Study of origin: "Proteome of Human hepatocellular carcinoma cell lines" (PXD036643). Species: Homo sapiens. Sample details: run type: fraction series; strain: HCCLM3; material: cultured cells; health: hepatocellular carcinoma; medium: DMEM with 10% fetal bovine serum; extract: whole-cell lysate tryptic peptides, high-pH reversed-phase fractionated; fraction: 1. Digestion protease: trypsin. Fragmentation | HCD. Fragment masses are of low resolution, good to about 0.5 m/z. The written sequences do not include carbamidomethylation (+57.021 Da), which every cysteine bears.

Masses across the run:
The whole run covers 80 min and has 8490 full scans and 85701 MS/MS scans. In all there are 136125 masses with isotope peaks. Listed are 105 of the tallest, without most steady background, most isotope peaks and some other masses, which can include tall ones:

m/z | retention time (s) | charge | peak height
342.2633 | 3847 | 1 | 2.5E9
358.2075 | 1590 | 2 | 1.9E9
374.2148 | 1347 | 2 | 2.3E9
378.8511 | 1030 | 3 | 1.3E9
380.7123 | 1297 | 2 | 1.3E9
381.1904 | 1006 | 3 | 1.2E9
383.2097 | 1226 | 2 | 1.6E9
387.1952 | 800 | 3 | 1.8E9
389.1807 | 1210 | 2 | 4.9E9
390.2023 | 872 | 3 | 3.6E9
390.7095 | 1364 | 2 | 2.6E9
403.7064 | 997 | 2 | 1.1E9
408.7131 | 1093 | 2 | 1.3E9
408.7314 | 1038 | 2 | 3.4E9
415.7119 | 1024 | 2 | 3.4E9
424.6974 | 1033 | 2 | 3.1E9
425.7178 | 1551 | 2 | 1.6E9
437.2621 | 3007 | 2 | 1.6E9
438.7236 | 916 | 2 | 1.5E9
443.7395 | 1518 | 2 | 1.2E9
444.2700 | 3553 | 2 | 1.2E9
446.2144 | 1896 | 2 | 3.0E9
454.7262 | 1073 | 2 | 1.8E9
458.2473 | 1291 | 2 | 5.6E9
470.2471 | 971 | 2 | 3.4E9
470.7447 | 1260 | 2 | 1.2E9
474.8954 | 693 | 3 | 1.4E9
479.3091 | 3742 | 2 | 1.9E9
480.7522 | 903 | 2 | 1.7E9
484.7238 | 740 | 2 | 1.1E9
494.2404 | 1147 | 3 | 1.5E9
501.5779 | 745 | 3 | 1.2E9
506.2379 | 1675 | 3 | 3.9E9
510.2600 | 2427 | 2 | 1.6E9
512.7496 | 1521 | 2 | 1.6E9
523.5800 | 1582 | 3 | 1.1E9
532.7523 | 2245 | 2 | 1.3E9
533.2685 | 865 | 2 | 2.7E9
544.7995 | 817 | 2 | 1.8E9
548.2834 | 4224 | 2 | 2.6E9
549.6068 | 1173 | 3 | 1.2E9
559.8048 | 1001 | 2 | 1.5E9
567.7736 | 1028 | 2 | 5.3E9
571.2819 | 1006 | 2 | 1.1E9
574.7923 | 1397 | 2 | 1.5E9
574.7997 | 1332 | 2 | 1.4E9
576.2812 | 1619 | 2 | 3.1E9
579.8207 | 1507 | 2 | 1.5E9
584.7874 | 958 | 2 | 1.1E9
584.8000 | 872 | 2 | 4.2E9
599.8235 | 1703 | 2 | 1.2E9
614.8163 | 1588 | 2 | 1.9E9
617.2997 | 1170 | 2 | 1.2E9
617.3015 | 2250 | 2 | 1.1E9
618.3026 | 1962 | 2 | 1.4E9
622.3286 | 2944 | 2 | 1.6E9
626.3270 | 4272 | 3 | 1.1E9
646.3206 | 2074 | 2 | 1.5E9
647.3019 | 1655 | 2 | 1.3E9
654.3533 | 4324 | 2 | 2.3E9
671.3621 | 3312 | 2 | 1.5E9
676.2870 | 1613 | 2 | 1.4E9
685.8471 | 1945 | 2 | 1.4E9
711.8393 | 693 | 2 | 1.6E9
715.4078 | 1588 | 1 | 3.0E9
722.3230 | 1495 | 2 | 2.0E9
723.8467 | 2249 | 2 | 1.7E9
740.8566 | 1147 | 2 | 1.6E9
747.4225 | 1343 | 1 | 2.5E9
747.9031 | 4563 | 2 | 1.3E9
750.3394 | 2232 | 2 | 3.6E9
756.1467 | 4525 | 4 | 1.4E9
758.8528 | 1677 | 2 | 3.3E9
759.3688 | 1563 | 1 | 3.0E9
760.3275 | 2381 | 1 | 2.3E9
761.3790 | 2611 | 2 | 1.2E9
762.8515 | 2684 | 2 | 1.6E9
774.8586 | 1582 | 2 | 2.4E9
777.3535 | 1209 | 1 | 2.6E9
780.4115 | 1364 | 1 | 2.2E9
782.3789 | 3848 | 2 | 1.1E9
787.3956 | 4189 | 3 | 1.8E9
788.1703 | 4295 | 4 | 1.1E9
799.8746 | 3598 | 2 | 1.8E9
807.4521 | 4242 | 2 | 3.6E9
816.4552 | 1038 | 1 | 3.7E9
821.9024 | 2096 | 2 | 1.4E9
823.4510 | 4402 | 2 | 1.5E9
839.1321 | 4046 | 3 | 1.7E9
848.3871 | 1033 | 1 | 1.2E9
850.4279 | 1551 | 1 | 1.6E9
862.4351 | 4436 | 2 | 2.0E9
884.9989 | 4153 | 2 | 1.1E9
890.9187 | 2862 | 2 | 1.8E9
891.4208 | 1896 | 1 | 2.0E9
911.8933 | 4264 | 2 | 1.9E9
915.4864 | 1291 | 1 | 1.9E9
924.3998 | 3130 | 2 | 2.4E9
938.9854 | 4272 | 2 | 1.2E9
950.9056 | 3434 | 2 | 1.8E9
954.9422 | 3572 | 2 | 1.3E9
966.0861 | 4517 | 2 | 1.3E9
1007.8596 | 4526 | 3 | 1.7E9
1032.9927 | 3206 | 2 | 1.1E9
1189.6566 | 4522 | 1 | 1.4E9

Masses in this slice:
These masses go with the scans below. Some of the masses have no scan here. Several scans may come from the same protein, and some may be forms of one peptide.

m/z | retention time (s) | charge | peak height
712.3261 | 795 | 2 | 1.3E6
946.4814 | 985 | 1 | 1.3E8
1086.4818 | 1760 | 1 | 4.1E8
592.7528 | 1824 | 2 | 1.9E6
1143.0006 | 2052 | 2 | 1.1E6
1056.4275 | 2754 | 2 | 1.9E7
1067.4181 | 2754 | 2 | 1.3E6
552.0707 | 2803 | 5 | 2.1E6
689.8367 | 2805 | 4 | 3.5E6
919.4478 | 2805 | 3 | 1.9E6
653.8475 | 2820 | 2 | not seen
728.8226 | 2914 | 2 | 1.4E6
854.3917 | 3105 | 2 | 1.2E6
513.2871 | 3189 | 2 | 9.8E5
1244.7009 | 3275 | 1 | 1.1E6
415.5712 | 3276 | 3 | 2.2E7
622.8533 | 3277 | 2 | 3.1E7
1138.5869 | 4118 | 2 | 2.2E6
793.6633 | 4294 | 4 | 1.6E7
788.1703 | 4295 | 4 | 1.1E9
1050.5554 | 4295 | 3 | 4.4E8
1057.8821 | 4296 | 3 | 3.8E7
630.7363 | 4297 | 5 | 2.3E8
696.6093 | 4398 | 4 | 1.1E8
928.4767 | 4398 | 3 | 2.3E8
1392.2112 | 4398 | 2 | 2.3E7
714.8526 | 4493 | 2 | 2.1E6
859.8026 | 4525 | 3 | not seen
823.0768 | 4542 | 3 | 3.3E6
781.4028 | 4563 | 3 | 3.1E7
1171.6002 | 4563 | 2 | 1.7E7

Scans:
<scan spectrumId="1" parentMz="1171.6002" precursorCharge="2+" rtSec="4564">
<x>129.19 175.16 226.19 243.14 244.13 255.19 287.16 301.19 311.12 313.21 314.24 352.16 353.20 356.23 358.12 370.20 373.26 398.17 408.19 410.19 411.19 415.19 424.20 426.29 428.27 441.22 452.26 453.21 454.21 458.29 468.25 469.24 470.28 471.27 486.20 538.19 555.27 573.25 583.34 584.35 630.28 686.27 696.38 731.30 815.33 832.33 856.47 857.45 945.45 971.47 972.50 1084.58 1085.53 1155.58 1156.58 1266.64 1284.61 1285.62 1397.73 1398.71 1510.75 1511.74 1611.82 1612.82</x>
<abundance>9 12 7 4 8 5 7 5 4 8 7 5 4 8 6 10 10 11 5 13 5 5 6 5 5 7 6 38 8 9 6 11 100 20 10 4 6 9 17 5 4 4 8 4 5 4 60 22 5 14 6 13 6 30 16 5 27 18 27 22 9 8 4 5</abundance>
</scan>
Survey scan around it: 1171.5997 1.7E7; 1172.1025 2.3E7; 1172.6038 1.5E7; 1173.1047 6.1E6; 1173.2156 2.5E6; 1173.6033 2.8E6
Labelled peaks:
175.16,y1 +R
373.26,y3 +PT
470.28,y4 +P
583.34,y5 +L
696.38,y6 +I
856.47,y7 +C
971.47,y8 +D
1084.58,y9 +L
1155.58,y10 +A
1284.61,y11 +E
1397.73,y12 +L
1510.75,y13 +L
1611.82,y14 +T
244.13,b2 +KD
301.19,b3 +G
415.19,b4 +N
486.20,b5 +A
573.25,b6 +S
630.28,b7 +G
731.30,b8 +T
832.33,b9 +T
945.45,b10 +L
356.23,y3-NH3
452.26,y4-H2O
453.21,y4-NH3
1266.64,y11-H2O
226.19,b2-H2O
398.17,b4-NH3
468.25,b5-H2O
469.24,b5-NH3
555.27,b6-H2O
815.33,b9-NH3
458.29,a5
454.21,y4-NH3 isotope
471.27,y4 isotope
584.35,y5 isotope
857.45,y7 isotope
972.50,y8 isotope
1085.53,y9 isotope
1156.58,y10 isotope
1285.62,y11 isotope
1398.71,y12 isotope
1511.74,y13 isotope
1612.82,y14 isotope
Best candidate: KDGNASGTTLLEALDCILPPTR - 99%
Protein: Elongation factor 1-alpha 1 (EEF1A1, P68104) (or a close relative)

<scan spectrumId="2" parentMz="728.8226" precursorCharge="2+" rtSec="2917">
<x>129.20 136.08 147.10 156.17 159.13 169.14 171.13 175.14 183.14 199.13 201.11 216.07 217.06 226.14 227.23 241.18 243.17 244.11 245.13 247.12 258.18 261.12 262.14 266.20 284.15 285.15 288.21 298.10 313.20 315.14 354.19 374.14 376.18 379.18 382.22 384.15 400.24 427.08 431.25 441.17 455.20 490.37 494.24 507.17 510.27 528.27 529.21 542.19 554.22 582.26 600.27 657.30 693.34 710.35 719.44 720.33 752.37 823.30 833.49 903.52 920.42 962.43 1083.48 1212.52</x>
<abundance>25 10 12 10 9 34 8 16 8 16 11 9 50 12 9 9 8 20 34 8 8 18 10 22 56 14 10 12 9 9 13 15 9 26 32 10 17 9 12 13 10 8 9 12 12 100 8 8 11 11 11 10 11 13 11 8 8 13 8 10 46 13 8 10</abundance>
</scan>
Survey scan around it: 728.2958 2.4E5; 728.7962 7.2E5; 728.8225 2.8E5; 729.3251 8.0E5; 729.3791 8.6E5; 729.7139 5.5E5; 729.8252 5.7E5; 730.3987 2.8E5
Labelled peaks:
175.14,y1 +R
379.18,y3 +GF
494.24,y4 +N[Deamidated]
752.37,y6 +EE
823.30,y7 +A
920.42,y8 +P
1083.48,y9 +Y
542.19,y9++
1212.52,y10 +E
245.13,b2 +LM
374.14,b3 +E
217.06,a2
136.08,immonium Y
Best candidate: LMEYPAEEN[Deamidated]GFR - 98%
Protein: Autophagy protein 5 (ATG5, Q9H1Y0)

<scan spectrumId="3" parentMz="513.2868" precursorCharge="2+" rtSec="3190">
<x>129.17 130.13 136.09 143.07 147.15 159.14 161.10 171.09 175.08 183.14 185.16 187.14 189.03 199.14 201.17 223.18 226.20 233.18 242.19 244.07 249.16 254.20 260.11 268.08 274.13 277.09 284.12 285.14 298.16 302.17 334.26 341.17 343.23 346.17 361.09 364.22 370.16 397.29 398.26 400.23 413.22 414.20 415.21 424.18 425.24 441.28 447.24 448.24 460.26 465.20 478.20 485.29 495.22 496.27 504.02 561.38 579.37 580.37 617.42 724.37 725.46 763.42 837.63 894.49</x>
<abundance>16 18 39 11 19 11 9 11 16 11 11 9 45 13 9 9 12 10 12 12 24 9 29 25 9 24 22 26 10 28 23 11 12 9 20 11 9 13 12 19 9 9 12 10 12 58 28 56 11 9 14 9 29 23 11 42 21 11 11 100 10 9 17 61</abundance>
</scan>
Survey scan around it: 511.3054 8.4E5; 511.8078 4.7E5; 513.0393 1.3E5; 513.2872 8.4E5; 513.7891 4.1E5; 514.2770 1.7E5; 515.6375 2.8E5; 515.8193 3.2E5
Labelled peaks:
147.15,y1 +K
260.11,y2 +L
361.09,y3 +T
448.24,y4 +S
561.38,y5 +I
724.37,y6 +Y
837.63,y7 +I
894.49,y8 +G
189.03,b2 +MG
302.17,b3 +I
465.20,b4 +Y
129.17,y1-H2O
242.19,y2-H2O
343.23,y3-H2O
171.09,b2-H2O
284.12,b3-H2O
447.24,b4-H2O
161.10,a2
274.13,a3
136.09,immonium Y
725.46,y6 isotope
Best candidate: MGIYISTLK - 99%
Protein: Activator of 90 kDa heat shock protein ATPase homolog 1 (AHSA1, O95433)

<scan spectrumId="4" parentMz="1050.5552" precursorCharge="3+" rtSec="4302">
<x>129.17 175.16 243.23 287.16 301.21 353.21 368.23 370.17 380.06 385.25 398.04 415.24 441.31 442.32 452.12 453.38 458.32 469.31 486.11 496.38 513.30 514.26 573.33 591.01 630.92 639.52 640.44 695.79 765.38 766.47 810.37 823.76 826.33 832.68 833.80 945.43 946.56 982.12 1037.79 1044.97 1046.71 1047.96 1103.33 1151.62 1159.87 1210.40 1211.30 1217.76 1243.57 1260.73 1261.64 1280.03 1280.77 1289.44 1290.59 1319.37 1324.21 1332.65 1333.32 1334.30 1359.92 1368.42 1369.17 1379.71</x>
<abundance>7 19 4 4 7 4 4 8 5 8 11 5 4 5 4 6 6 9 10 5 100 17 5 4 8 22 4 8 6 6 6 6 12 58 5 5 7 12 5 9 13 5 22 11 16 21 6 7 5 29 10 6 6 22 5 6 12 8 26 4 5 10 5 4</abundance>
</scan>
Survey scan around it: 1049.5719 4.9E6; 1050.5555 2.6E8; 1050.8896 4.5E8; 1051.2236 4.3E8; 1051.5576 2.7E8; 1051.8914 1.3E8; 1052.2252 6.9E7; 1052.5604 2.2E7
Against scan 1, this peptide measures about 807.46 Da heavier. Shared peaks include that scan's b3, b4, b5, b6, b10 and y1.
Labelled peaks:
175.16,y1 +R
385.25,y3 +PL
513.30,y4 +K
826.33,y7 +PTD
591.01,y10++ +PTR
639.52,y11++ +P
695.79,y12++ +L
832.68,y14++ +CI
946.56,y16++ +LD
982.12,y17++ +A
1046.71,y18++ +E
1103.33,y19++ +L
1159.87,y20++ +L
1210.40,y21++ +T
1289.44,y23++ +GT
1332.65,y24++ +S
1368.42,y25++ +A
301.21,b3 +KDG
415.24,b4 +N
486.11,b5 +A
573.33,b6 +S
287.16,b6++
945.43,b10
1319.37,b25++
368.23,y3-NH3
496.38,y4-NH3
398.04,b4-NH3
469.31,b5-NH3
1260.73,y22++ or y11-NH3
1324.21,y24-NH3++ or y24-H2O++
514.26,y4 isotope
Best candidate: KDGNASGTTLLEALDCILPPTRPTDKPLR - 99%
Protein: Elongation factor 1-alpha 1 (EEF1A1, P68104) (or a close relative)

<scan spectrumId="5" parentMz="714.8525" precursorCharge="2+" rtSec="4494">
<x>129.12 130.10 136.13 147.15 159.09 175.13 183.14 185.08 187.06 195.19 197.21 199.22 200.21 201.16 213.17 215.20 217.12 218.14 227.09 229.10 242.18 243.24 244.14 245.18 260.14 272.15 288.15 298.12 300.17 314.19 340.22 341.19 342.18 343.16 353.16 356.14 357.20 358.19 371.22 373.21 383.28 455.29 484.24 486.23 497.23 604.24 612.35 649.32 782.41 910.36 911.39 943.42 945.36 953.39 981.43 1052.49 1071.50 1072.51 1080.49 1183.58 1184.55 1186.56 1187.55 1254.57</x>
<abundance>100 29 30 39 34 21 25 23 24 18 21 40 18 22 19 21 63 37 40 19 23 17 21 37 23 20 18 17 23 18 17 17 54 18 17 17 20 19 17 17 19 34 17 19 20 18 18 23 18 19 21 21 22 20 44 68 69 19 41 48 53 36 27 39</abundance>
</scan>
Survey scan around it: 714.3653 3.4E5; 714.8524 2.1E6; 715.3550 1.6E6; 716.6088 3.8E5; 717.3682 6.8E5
Labelled peaks: nothing assigned
Best candidate: unidentified

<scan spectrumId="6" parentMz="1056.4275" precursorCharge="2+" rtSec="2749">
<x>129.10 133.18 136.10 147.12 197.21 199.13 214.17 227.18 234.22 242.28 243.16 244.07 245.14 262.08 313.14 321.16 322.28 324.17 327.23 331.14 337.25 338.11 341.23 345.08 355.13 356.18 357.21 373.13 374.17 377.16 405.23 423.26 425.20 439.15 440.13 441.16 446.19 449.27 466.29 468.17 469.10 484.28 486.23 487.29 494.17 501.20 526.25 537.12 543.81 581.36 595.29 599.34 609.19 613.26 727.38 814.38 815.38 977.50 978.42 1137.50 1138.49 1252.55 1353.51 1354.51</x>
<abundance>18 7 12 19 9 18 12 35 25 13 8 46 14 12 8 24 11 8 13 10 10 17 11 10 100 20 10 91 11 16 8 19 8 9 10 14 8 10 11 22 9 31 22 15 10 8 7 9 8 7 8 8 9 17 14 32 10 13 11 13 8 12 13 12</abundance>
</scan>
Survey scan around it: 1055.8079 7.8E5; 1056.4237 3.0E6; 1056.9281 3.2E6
Labelled peaks:
147.12,y1 +K
234.22,y2 +S
321.16,y3 +S
484.28,y4 +Y
613.26,y5 +E
727.38,y6 +N
814.38,y7 +S
977.50,y8 +Y
1137.50,y9 +C
1252.55,y10 +D
1353.51,y11 +T
245.14,b2 +ED
373.13,b3 +Q
486.23,b4 +L
599.34,b5 +L
129.10,y1-H2O
466.29,y4-H2O
595.29,y5-H2O
227.18,b2-H2O
355.13,b3-H2O
468.17,b4-H2O
581.36,b5-H2O
345.08,a3
136.10,immonium Y
374.17,b3 isotope
469.10,b4-H2O isotope
815.38,y7 isotope
1138.49,y9 isotope
1354.51,y11 isotope
Best candidate: EDQLLCTDCYSNEYSSK - 99%
Protein: Four and a half LIM domains protein 2 (FHL2, Q14192)

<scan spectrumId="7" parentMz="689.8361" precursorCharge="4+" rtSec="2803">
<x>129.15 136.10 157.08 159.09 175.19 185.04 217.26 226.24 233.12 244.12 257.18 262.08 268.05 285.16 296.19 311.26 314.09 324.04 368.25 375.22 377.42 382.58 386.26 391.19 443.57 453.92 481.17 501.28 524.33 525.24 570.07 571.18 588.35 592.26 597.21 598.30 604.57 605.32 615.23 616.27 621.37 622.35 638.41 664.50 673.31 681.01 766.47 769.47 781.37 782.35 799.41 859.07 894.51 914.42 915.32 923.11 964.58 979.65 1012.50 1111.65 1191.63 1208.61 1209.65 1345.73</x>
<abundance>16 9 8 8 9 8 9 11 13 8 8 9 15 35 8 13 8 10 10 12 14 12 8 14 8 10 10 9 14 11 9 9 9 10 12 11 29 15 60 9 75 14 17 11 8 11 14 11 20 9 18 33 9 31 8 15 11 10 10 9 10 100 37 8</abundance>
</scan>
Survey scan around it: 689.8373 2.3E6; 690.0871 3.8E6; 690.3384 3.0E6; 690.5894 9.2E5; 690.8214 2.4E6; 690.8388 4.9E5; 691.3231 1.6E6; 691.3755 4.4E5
Labelled peaks:
1208.61,y12
1345.73,y13 +H
766.47,y15++ +VS
175.19,b2 +SS
1111.65,b11
129.15,y1-H2O
664.50,y13-H2O++
157.08,b2-H2O
136.10,immonium Y
1209.65,y12 isotope
Best candidate: SSGSLDSSKVYIVSHSSGQQVPGSM[Oxidation]SK selected as M+1 - 85%; else something unlisted - 15%

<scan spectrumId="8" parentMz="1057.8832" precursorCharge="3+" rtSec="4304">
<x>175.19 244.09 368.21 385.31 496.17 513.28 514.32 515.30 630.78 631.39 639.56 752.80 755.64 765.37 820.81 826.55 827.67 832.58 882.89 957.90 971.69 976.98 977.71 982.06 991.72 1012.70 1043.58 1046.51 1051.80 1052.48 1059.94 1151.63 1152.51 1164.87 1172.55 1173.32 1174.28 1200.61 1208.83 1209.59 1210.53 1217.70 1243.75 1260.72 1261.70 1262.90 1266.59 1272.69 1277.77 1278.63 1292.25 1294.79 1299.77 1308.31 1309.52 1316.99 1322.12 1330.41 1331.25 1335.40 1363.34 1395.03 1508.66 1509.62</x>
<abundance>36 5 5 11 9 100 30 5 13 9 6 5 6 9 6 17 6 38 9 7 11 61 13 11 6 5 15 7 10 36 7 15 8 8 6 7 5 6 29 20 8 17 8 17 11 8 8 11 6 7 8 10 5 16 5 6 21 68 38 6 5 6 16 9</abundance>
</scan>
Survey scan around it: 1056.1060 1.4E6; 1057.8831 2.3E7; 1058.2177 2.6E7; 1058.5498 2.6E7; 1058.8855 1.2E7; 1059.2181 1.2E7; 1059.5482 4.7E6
Labelled peaks: nothing assigned
Best candidate: no confident match

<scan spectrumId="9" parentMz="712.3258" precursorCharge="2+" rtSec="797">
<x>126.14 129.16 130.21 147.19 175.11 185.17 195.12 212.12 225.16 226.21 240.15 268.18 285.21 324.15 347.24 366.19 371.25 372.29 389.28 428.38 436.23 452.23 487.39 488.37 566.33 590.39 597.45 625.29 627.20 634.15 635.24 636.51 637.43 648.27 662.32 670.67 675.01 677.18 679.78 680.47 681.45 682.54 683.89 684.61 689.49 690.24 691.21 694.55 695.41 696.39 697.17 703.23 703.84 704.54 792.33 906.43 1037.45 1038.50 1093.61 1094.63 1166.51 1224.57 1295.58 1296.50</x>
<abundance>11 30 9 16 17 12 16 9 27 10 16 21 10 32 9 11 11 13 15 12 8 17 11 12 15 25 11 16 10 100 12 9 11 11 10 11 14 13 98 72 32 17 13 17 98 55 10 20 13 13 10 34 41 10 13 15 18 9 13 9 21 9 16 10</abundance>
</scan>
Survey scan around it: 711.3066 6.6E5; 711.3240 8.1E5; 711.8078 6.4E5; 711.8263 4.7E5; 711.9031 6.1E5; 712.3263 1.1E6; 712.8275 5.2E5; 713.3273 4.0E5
Labelled peaks:
175.11,y1 +R
590.39,y5
792.33,y7 +SD
906.43,y8 +N
1037.45,y9 +M
1166.51,y10 +E
1295.58,y11 +E
648.27,y11++
625.29,b11++
285.21,y2-H2O
240.15,b2-H2O
703.23,parent-H2O++
1038.50,y9 isotope
1296.50,y11 isotope
Best candidate: KEEMNSDTSVQR - 90%
Protein: tRNA (carboxymethyluridine(34)-5-O)-methyltransferase ALKBH8 (ALKBH8, Q96BT7)

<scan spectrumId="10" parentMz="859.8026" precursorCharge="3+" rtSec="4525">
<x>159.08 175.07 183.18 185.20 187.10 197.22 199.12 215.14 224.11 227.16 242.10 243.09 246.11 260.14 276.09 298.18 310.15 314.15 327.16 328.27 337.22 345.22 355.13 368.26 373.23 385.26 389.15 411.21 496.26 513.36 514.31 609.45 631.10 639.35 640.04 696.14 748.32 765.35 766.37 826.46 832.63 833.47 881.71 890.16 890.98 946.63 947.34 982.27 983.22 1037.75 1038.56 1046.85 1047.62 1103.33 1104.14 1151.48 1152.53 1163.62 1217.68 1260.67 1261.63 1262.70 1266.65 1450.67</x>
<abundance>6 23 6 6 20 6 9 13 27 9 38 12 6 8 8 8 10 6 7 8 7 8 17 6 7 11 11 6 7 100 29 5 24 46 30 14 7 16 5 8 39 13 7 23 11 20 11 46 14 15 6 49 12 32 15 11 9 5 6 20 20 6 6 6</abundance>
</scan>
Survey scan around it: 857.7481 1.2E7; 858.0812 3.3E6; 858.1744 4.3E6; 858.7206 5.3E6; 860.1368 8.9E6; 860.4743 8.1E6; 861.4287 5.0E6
Relative to scan 4, this peptide measures about 572.26 Da lighter. Shared peaks include that scan's y7, y11++, y12++, y14++, y16++, y17++, y18++ and y19++. Moved by the same mass: that scan's b10 to 373.23 (b4 here).
Labelled peaks:
175.07,y1 +R
385.26,y3 +PL
513.36,y4 +K
826.46,y7 +PTD
639.35,y11++
696.14,y12++ +L
832.63,y14++ +CI
890.16,y15++ +D
946.63,y16++ +L
982.27,y17++ +A
1046.85,y18++ +E
1103.33,y19++ +L
159.08,b2 +GT
260.14,b3 +T
373.23,b4 +L
187.10,b4++
368.26,y3-NH3
1163.62,y10-NH3
1037.75,y18-H2O++
242.10,b3-H2O
355.13,b4-H2O
345.22,a4
1260.67,y22++ or y11-NH3
514.31,y4 isotope
Best candidate: GTTLLEALDCILPPTRPTDKPLR - 99%
Protein: Elongation factor 1-alpha 1 (EEF1A1, P68104) (or a close relative)

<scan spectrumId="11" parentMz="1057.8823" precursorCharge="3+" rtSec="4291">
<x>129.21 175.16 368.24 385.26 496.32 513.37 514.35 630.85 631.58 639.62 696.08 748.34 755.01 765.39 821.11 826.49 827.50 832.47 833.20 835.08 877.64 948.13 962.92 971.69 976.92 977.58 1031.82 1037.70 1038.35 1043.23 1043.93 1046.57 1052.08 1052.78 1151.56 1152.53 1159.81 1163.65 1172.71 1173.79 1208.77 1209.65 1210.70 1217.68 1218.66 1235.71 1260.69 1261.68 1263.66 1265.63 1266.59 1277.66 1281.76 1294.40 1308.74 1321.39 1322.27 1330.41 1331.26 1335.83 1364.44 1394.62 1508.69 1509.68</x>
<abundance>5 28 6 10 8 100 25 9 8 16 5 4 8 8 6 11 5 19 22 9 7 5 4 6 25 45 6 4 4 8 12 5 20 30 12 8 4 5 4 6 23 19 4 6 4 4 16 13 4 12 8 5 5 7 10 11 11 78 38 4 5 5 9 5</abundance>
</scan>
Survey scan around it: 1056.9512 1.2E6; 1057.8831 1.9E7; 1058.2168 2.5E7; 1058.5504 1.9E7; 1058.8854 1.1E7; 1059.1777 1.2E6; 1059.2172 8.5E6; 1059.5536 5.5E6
Labelled peaks: nothing assigned
Best candidate: none found

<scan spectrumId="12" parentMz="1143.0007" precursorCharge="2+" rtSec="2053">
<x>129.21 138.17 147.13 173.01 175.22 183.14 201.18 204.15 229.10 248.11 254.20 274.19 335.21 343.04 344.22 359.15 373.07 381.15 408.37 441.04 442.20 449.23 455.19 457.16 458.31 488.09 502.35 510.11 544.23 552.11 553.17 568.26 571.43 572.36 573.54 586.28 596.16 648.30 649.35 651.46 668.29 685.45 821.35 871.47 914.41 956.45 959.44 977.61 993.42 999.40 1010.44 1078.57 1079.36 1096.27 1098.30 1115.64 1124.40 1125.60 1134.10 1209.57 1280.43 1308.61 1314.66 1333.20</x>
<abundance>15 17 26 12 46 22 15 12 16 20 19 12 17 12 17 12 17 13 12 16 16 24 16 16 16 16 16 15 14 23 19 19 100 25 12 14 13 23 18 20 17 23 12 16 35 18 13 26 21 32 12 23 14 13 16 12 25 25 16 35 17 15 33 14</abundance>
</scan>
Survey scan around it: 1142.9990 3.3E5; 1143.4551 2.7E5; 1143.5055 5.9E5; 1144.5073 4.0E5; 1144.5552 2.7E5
Labelled peaks:
147.13,y1 +K
248.11,y2 +T
335.21,y3 +S
449.23,y4 +N
977.61,y10
1314.66,y13 +SE[Cation:Na]V
821.35,y16++ +PDD
201.18,b2 +LS
1209.57,b11
1308.61,b12 +V
129.21,y1-H2O
959.44,y10-H2O
183.14,b2-H2O
254.20,b3-H2O
173.01,a2
502.35,a5
1134.10,parent-H2O++
Best candidate: LSAEENPDDSEVPSSSGINSTK, carrying a sodium ion in place of a proton (+21.982 Da) at an undetermined site - 40%; else something unlisted - 60%
Protein: General transcription factor 3C polypeptide 3 (GTF3C3, Q9Y5Q9), if the peptide is right

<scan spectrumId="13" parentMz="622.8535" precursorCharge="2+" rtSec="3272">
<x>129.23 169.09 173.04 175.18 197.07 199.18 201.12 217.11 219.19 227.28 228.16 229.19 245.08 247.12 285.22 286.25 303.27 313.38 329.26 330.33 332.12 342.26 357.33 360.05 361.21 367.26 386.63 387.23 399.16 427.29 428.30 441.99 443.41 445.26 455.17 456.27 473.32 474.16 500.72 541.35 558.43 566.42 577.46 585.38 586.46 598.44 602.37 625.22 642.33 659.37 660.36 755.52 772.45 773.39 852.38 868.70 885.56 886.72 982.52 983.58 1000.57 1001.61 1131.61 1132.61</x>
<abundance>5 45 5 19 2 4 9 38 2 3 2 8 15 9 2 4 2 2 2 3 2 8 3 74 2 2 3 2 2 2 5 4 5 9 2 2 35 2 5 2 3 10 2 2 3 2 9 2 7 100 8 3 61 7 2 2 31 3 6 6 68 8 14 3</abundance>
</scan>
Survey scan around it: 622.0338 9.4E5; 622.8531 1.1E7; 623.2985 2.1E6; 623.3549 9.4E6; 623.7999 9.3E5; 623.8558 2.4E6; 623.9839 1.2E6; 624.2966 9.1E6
Labelled peaks:
175.18,y1 +R
303.27,y2 +K
473.32,y4 +GL
602.37,y5 +E
659.37,y6 +G
330.33,y6++
772.45,y7 +L
885.56,y8 +L
443.41,y8++
1000.57,y9 +D
1131.61,y10 +M
566.42,y10++
245.08,b2 +LM
360.05,b3 +D
586.46,b5 +LL
285.22,y2-H2O
286.25,y2-NH3
456.27,y4-NH3
585.38,y5-NH3
642.33,y6-NH3
755.52,y7-NH3
982.52,y9-H2O
342.26,b3-H2O
217.11,a2
332.12,a3
445.26,a4
361.21,b3 isotope
474.16,y4 isotope
660.36,y6 isotope
773.39,y7 isotope
886.72,y8 isotope
1001.61,y9 isotope
1132.61,y10 isotope
Best candidate: LMDLLGEGLKR - 99%
Protein: Arginine--tRNA ligase, cytoplasmic (RARS1, P54136)

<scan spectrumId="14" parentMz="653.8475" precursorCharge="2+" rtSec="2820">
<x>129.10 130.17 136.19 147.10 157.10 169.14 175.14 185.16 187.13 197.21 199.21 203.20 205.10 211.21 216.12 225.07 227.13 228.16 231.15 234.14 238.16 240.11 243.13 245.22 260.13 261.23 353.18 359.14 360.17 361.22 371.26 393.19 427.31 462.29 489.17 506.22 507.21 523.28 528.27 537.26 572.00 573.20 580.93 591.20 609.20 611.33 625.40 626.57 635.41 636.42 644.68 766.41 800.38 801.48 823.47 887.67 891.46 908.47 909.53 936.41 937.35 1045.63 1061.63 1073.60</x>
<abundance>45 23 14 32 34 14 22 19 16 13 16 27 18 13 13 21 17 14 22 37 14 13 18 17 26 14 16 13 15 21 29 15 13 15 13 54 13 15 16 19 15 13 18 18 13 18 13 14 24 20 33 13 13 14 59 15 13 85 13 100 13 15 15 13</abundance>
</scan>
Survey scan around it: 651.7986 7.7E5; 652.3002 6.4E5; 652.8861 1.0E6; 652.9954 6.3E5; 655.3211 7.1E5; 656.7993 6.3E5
Labelled peaks:
147.10,y1 +K
234.14,y2 +S
371.26,y3 +H
801.48,y7
506.22,b4
766.41,b6 +FL
823.47,b7 +G
936.41,b8 +L
1073.60,b9 +H
216.12,y2-H2O
353.18,y3-H2O
523.28,y5-H2O
489.17,b4-NH3
129.10,a1 or y1-H2O
644.68,parent-H2O++
507.21,b4 isotope
937.35,b8 isotope
Best candidate: RFSDFLGLHSK - 99%
Protein: Sorting nexin-2 (SNX2, O60749)

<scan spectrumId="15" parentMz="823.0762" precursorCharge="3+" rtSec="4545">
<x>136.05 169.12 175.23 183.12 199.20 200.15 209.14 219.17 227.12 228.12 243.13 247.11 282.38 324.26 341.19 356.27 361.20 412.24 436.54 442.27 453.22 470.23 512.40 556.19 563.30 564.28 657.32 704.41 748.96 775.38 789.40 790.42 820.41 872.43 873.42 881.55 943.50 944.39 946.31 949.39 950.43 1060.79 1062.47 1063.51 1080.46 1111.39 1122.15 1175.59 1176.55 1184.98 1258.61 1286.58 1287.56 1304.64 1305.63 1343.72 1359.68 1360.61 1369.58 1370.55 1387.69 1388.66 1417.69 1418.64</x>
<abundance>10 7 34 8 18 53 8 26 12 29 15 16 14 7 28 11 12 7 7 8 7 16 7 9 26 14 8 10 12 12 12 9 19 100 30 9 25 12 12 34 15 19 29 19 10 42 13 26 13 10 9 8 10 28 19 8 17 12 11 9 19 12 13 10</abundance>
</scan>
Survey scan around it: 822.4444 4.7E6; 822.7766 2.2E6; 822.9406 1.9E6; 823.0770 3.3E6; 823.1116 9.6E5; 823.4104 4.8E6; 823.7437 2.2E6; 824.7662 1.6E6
Labelled peaks:
175.23,y1 +R
361.20,y3 +AD
704.41,y6 +TLE
775.38,y7 +A
872.43,y8 +P
436.54,y8++
943.50,y9 +A
1080.46,y10 +H
946.31,y17++
1060.79,y19++ +TQ
1111.39,y20++ +T
1184.98,y21++ +F
247.11,b2 +VF
1286.58,b11
1387.69,b12 +T
1062.47,y10-H2O
1175.59,y21-H2O++
789.40,b14-H2O++
219.17,a2
873.42,y8 isotope
944.39,y9 isotope
1388.66,b12 isotope
Best candidate: VFTTQELVQAFTHAPATLEADR plus a sodium ion in place of a proton (+21.982 Da), site not determined - 90%
Protein: Activator of 90 kDa heat shock protein ATPase homolog 1 (AHSA1, O95433)

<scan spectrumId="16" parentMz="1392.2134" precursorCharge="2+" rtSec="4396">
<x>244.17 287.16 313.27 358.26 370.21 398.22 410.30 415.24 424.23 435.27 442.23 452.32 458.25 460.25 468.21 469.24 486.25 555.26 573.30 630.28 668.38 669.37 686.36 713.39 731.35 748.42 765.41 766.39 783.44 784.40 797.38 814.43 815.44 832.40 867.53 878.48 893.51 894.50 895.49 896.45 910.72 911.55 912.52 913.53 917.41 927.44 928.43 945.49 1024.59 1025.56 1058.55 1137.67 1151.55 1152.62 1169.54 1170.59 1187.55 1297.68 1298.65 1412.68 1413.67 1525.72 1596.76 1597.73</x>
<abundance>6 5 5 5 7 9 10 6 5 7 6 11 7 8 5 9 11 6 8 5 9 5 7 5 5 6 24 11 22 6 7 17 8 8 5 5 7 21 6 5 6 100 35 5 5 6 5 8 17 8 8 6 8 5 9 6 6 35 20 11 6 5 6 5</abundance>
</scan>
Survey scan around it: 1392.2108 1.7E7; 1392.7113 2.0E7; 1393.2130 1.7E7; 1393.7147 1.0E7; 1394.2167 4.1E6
Compared with scan 4, this peptide measures about 366.23 Da lighter. Shared peaks include scan 4's b4, b5, b6 and b10. Shifted by that mass: that scan's y7 to 460.25 (y4 here).
Labelled peaks:
460.25,y4
814.43,y7 +PTR
911.55,y8 +P
1024.59,y9 +L
1137.67,y10 +I
1297.68,y11 +C
1412.68,y12 +D
1525.72,y13 +L
1596.76,y14 +A
415.24,b4
486.25,b5 +A
573.30,b6 +S
630.28,b7 +G
731.35,b8 +T
832.40,b9 +T
945.49,b10 +L
1058.55,b11 +L
1187.55,b12 +E
686.36,b14++ +AL
442.23,y4-H2O
797.38,y7-NH3
893.51,y8-H2O
894.50,y8-NH3
398.22,b4-NH3
468.21,b5-H2O
469.24,b5-NH3
555.26,b6-H2O
713.39,b8-H2O
927.44,b10-H2O
1169.54,b12-H2O
458.25,a5
917.41,a10
895.49,y8-NH3 isotope
912.52,y8 isotope
1025.56,y9 isotope
1298.65,y11 isotope
1413.67,y12 isotope
1597.73,y14 isotope
Best candidate: KDGNASGTTLLEALDCILPPTRPTDK - 99%
Protein: Elongation factor 1-alpha 1 (EEF1A1, P68104) (or a close relative)

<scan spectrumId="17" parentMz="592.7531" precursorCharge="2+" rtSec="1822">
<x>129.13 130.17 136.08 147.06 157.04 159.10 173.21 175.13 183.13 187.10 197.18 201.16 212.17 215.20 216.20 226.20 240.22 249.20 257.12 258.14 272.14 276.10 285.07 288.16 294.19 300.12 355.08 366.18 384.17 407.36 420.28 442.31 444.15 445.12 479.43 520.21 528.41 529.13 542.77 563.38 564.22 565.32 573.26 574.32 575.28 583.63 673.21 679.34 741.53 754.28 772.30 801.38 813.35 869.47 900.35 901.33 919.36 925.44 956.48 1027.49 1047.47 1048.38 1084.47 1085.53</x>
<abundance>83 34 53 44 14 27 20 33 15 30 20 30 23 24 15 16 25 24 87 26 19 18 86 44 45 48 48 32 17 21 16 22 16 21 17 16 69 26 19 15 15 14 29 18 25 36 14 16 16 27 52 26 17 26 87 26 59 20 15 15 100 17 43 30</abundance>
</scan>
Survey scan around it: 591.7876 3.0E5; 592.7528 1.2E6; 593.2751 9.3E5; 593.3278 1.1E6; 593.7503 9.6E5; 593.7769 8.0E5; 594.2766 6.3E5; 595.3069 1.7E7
Labelled peaks:
147.06,y1 +K
444.15,y3 +CD[Cation:Na]
573.26,y4 +E
801.38,y6 +LD
900.35,y7 +V
1047.47,y8 +F
285.07,b2 +HF
384.17,b3 +V
129.13,y1-H2O
366.18,b3-H2O
257.12,a2
583.63,parent-H2O++
1048.38,y8 isotope
Best candidate: HFVLDECDK with a sodium ion in place of a proton (+21.982 Da) (unlocalised) - 90%
Protein: ATP-dependent RNA helicase DDX39A (DDX39A, O00148)

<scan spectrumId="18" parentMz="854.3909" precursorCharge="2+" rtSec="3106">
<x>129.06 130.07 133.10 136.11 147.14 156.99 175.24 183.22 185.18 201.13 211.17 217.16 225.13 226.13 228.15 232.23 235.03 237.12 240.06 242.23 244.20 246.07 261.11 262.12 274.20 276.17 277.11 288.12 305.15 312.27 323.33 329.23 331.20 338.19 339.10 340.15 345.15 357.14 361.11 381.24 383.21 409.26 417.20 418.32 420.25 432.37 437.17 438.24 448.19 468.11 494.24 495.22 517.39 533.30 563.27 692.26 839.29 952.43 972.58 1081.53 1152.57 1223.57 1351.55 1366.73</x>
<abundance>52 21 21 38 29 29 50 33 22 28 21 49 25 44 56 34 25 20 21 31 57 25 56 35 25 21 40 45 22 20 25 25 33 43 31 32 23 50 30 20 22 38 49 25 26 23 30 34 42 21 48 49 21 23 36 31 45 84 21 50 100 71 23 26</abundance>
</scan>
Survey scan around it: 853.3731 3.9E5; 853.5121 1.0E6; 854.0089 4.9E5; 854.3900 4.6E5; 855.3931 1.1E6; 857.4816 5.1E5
Labelled peaks:
175.24,y1 +R
563.27,y5
692.26,y6 +E
839.29,y7 +F
420.25,y7++
952.43,y8 +L
1081.53,y9 +E
1152.57,y10 +A
1223.57,y11 +A
1351.55,y12 +Q
228.15,b2 +LN
357.14,b3 +E
211.17,b2-NH3
340.15,b3-NH3
329.23,a3
Best candidate: LNEQAAELFESGEDR - 99%
Protein: Ubiquitin carboxyl-terminal hydrolase 25 (USP25, Q9UHP3)

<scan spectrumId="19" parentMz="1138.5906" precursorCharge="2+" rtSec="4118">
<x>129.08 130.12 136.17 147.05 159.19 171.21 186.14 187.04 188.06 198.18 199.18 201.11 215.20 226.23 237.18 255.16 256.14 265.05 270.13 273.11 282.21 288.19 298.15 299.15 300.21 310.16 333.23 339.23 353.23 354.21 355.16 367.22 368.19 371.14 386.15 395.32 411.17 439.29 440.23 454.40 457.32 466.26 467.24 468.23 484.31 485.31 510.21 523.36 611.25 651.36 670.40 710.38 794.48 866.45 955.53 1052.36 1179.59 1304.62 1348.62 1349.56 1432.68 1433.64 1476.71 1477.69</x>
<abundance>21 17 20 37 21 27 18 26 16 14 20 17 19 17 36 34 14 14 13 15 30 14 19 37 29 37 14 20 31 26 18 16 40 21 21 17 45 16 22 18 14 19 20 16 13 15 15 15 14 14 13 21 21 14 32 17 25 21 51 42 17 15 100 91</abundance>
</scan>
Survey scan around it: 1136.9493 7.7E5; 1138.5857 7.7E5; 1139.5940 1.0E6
Labelled peaks:
147.05,y1 +K
310.16,y2 +Y
411.17,y3 +T
510.21,y4 +V
611.25,y5 +T
1179.59,y10
1476.71,y13 +PTV
171.21,b2 +LG
299.15,b3 +Q
386.15,b4 +S
485.31,b5 +V
129.08,y1-H2O
282.21,b3-NH3
368.19,b4-H2O
467.24,b5-H2O
670.40,b7-NH3
457.32,a5
136.17,immonium Y
1477.69,y13 isotope
Best candidate: LGQSVTTIPTVGFNVETVTYK with a sodium ion in place of a proton (+21.982 Da); the site is not settled - 90%
Protein: ADP-ribosylation factor 6 (ARF6, P62330)

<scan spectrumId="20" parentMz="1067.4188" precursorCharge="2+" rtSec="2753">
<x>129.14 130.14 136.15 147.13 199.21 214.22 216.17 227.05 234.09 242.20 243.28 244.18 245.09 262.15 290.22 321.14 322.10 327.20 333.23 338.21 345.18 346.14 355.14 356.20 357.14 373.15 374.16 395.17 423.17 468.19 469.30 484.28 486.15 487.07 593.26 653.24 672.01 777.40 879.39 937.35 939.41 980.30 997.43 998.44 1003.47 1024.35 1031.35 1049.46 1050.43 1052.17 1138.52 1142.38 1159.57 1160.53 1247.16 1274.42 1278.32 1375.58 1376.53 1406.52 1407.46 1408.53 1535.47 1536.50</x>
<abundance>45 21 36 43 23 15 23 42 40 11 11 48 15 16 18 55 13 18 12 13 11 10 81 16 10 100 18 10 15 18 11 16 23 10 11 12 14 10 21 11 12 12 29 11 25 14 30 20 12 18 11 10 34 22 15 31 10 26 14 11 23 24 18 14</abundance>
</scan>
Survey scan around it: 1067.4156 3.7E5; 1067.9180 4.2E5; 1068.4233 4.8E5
Against scan 6, the neutral mass is about 21.98 Da heavier. Shared peaks include that scan's b2, b3, b4, y1, y2, y3 and y4. Moved by the same mass: scan 6's y10 to 1274.42, y11 to 1375.58.
Labelled peaks:
147.13,y1 +K
234.09,y2 +S
321.14,y3 +S
484.28,y4 +Y
1274.42,y10
1375.58,y11 +T
1535.47,y12 +C
245.09,b2 +ED
373.15,b3 +Q
486.15,b4 +L
997.43,b8
1407.46,b11 +CYS
129.14,y1-H2O
216.17,y2-H2O
227.05,b2-H2O
355.14,b3-H2O
468.19,b4-H2O
980.30,b8-NH3
345.18,a3
136.15,immonium Y
356.20,b3-H2O isotope
374.16,b3 isotope
487.07,b4 isotope
998.44,b8 isotope
1376.53,y11 isotope
1408.53,b11 isotope
1536.50,y12 isotope
Best candidate: EDQLLCTDCYSNEYSSK with a sodium ion in place of a proton (+21.982 Da) (unlocalised) - 90%
Protein: Four and a half LIM domains protein 2 (FHL2, Q14192)

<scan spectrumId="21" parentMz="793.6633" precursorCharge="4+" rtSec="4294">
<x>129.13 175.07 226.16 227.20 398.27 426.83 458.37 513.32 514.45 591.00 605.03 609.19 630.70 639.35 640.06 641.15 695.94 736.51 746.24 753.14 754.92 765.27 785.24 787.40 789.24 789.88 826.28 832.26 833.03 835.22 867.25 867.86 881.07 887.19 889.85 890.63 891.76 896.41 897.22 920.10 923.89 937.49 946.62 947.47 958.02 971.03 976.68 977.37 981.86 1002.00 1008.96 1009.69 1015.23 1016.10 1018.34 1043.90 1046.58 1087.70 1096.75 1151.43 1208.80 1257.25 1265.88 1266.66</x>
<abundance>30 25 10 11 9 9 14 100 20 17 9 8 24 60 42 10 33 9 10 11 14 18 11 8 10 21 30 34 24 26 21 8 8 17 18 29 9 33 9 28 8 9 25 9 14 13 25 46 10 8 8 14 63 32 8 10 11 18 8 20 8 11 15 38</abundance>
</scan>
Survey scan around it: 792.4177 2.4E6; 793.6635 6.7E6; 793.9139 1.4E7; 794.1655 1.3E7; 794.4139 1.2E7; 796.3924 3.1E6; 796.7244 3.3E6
Labelled peaks: nothing assigned
Best candidate: no confident match

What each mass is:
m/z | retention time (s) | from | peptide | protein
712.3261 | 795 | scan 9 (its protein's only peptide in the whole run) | KEEMNSDTSVQR | ALKBH8 (rests on one peptide)
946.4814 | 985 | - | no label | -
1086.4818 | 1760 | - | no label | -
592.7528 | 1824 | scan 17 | HFVLDECDK and a sodium ion in place of a proton (+21.982 Da), position not fixed by the fragments | DDX39A
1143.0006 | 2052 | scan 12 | LSAEENPDDSEVPSSSGINSTK with a sodium ion in place of a proton (+21.982 Da) (unlocalised) (only a guess) | GTF3C3, if the peptide is right
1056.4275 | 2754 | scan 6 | EDQLLCTDCYSNEYSSK | FHL2
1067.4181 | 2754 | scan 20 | EDQLLCTDCYSNEYSSK, carrying a sodium ion in place of a proton (+21.982 Da) at an undetermined site | FHL2
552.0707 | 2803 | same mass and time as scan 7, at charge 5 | SSGSLDSSKVYIVSHSSGQQVPGSM[Oxidation]SK selected as M+1 | -
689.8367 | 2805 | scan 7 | SSGSLDSSKVYIVSHSSGQQVPGSM[Oxidation]SK selected as M+1 | -
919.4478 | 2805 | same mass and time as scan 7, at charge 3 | SSGSLDSSKVYIVSHSSGQQVPGSM[Oxidation]SK selected as M+1 | -
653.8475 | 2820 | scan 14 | RFSDFLGLHSK | SNX2
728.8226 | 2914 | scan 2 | LMEYPAEEN[Deamidated]GFR | ATG5
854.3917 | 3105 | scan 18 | LNEQAAELFESGEDR | USP25
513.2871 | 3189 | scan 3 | MGIYISTLK | AHSA1
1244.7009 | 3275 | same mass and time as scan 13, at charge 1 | LMDLLGEGLKR | RARS1
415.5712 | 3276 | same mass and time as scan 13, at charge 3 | LMDLLGEGLKR | RARS1
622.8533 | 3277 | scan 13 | LMDLLGEGLKR | RARS1
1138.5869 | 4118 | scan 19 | LGQSVTTIPTVGFNVETVTYK with a sodium ion in place of a proton (+21.982 Da); the site is not settled | ARF6
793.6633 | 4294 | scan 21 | no label | -
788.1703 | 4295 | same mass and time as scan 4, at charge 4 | KDGNASGTTLLEALDCILPPTRPTDKPLR | EEF1A1 (or a close relative)
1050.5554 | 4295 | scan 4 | KDGNASGTTLLEALDCILPPTRPTDKPLR | EEF1A1 (or a close relative)
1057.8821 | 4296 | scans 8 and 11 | no label | -
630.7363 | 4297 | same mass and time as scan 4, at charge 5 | KDGNASGTTLLEALDCILPPTRPTDKPLR | EEF1A1 (or a close relative)
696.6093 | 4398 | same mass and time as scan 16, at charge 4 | KDGNASGTTLLEALDCILPPTRPTDK | EEF1A1 (or a close relative)
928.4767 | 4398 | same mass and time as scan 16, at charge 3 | KDGNASGTTLLEALDCILPPTRPTDK | EEF1A1 (or a close relative)
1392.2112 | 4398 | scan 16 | KDGNASGTTLLEALDCILPPTRPTDK | EEF1A1 (or a close relative)
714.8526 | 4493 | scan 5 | no label | -
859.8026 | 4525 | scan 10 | GTTLLEALDCILPPTRPTDKPLR | EEF1A1 (or a close relative)
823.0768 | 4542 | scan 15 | VFTTQELVQAFTHAPATLEADR, carrying a sodium ion in place of a proton (+21.982 Da) at an undetermined site | AHSA1
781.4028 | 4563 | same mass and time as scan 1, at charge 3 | KDGNASGTTLLEALDCILPPTR | EEF1A1 (or a close relative)
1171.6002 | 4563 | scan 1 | KDGNASGTTLLEALDCILPPTR | EEF1A1 (or a close relative)

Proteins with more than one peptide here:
- Scans 1, 4, 10 and 16: 4 peptides of Elongation factor 1-alpha 1 (EEF1A1, P68104). These scans cover residues 219-247 of its 462 residues. Each could also come from a close relative.
- Scans 3 and 15: 2 peptides of Activator of 90 kDa heat shock protein ATPase homolog 1 (AHSA1, O95433). These scans cover residues 148-156 and 225-246 of its 338 residues.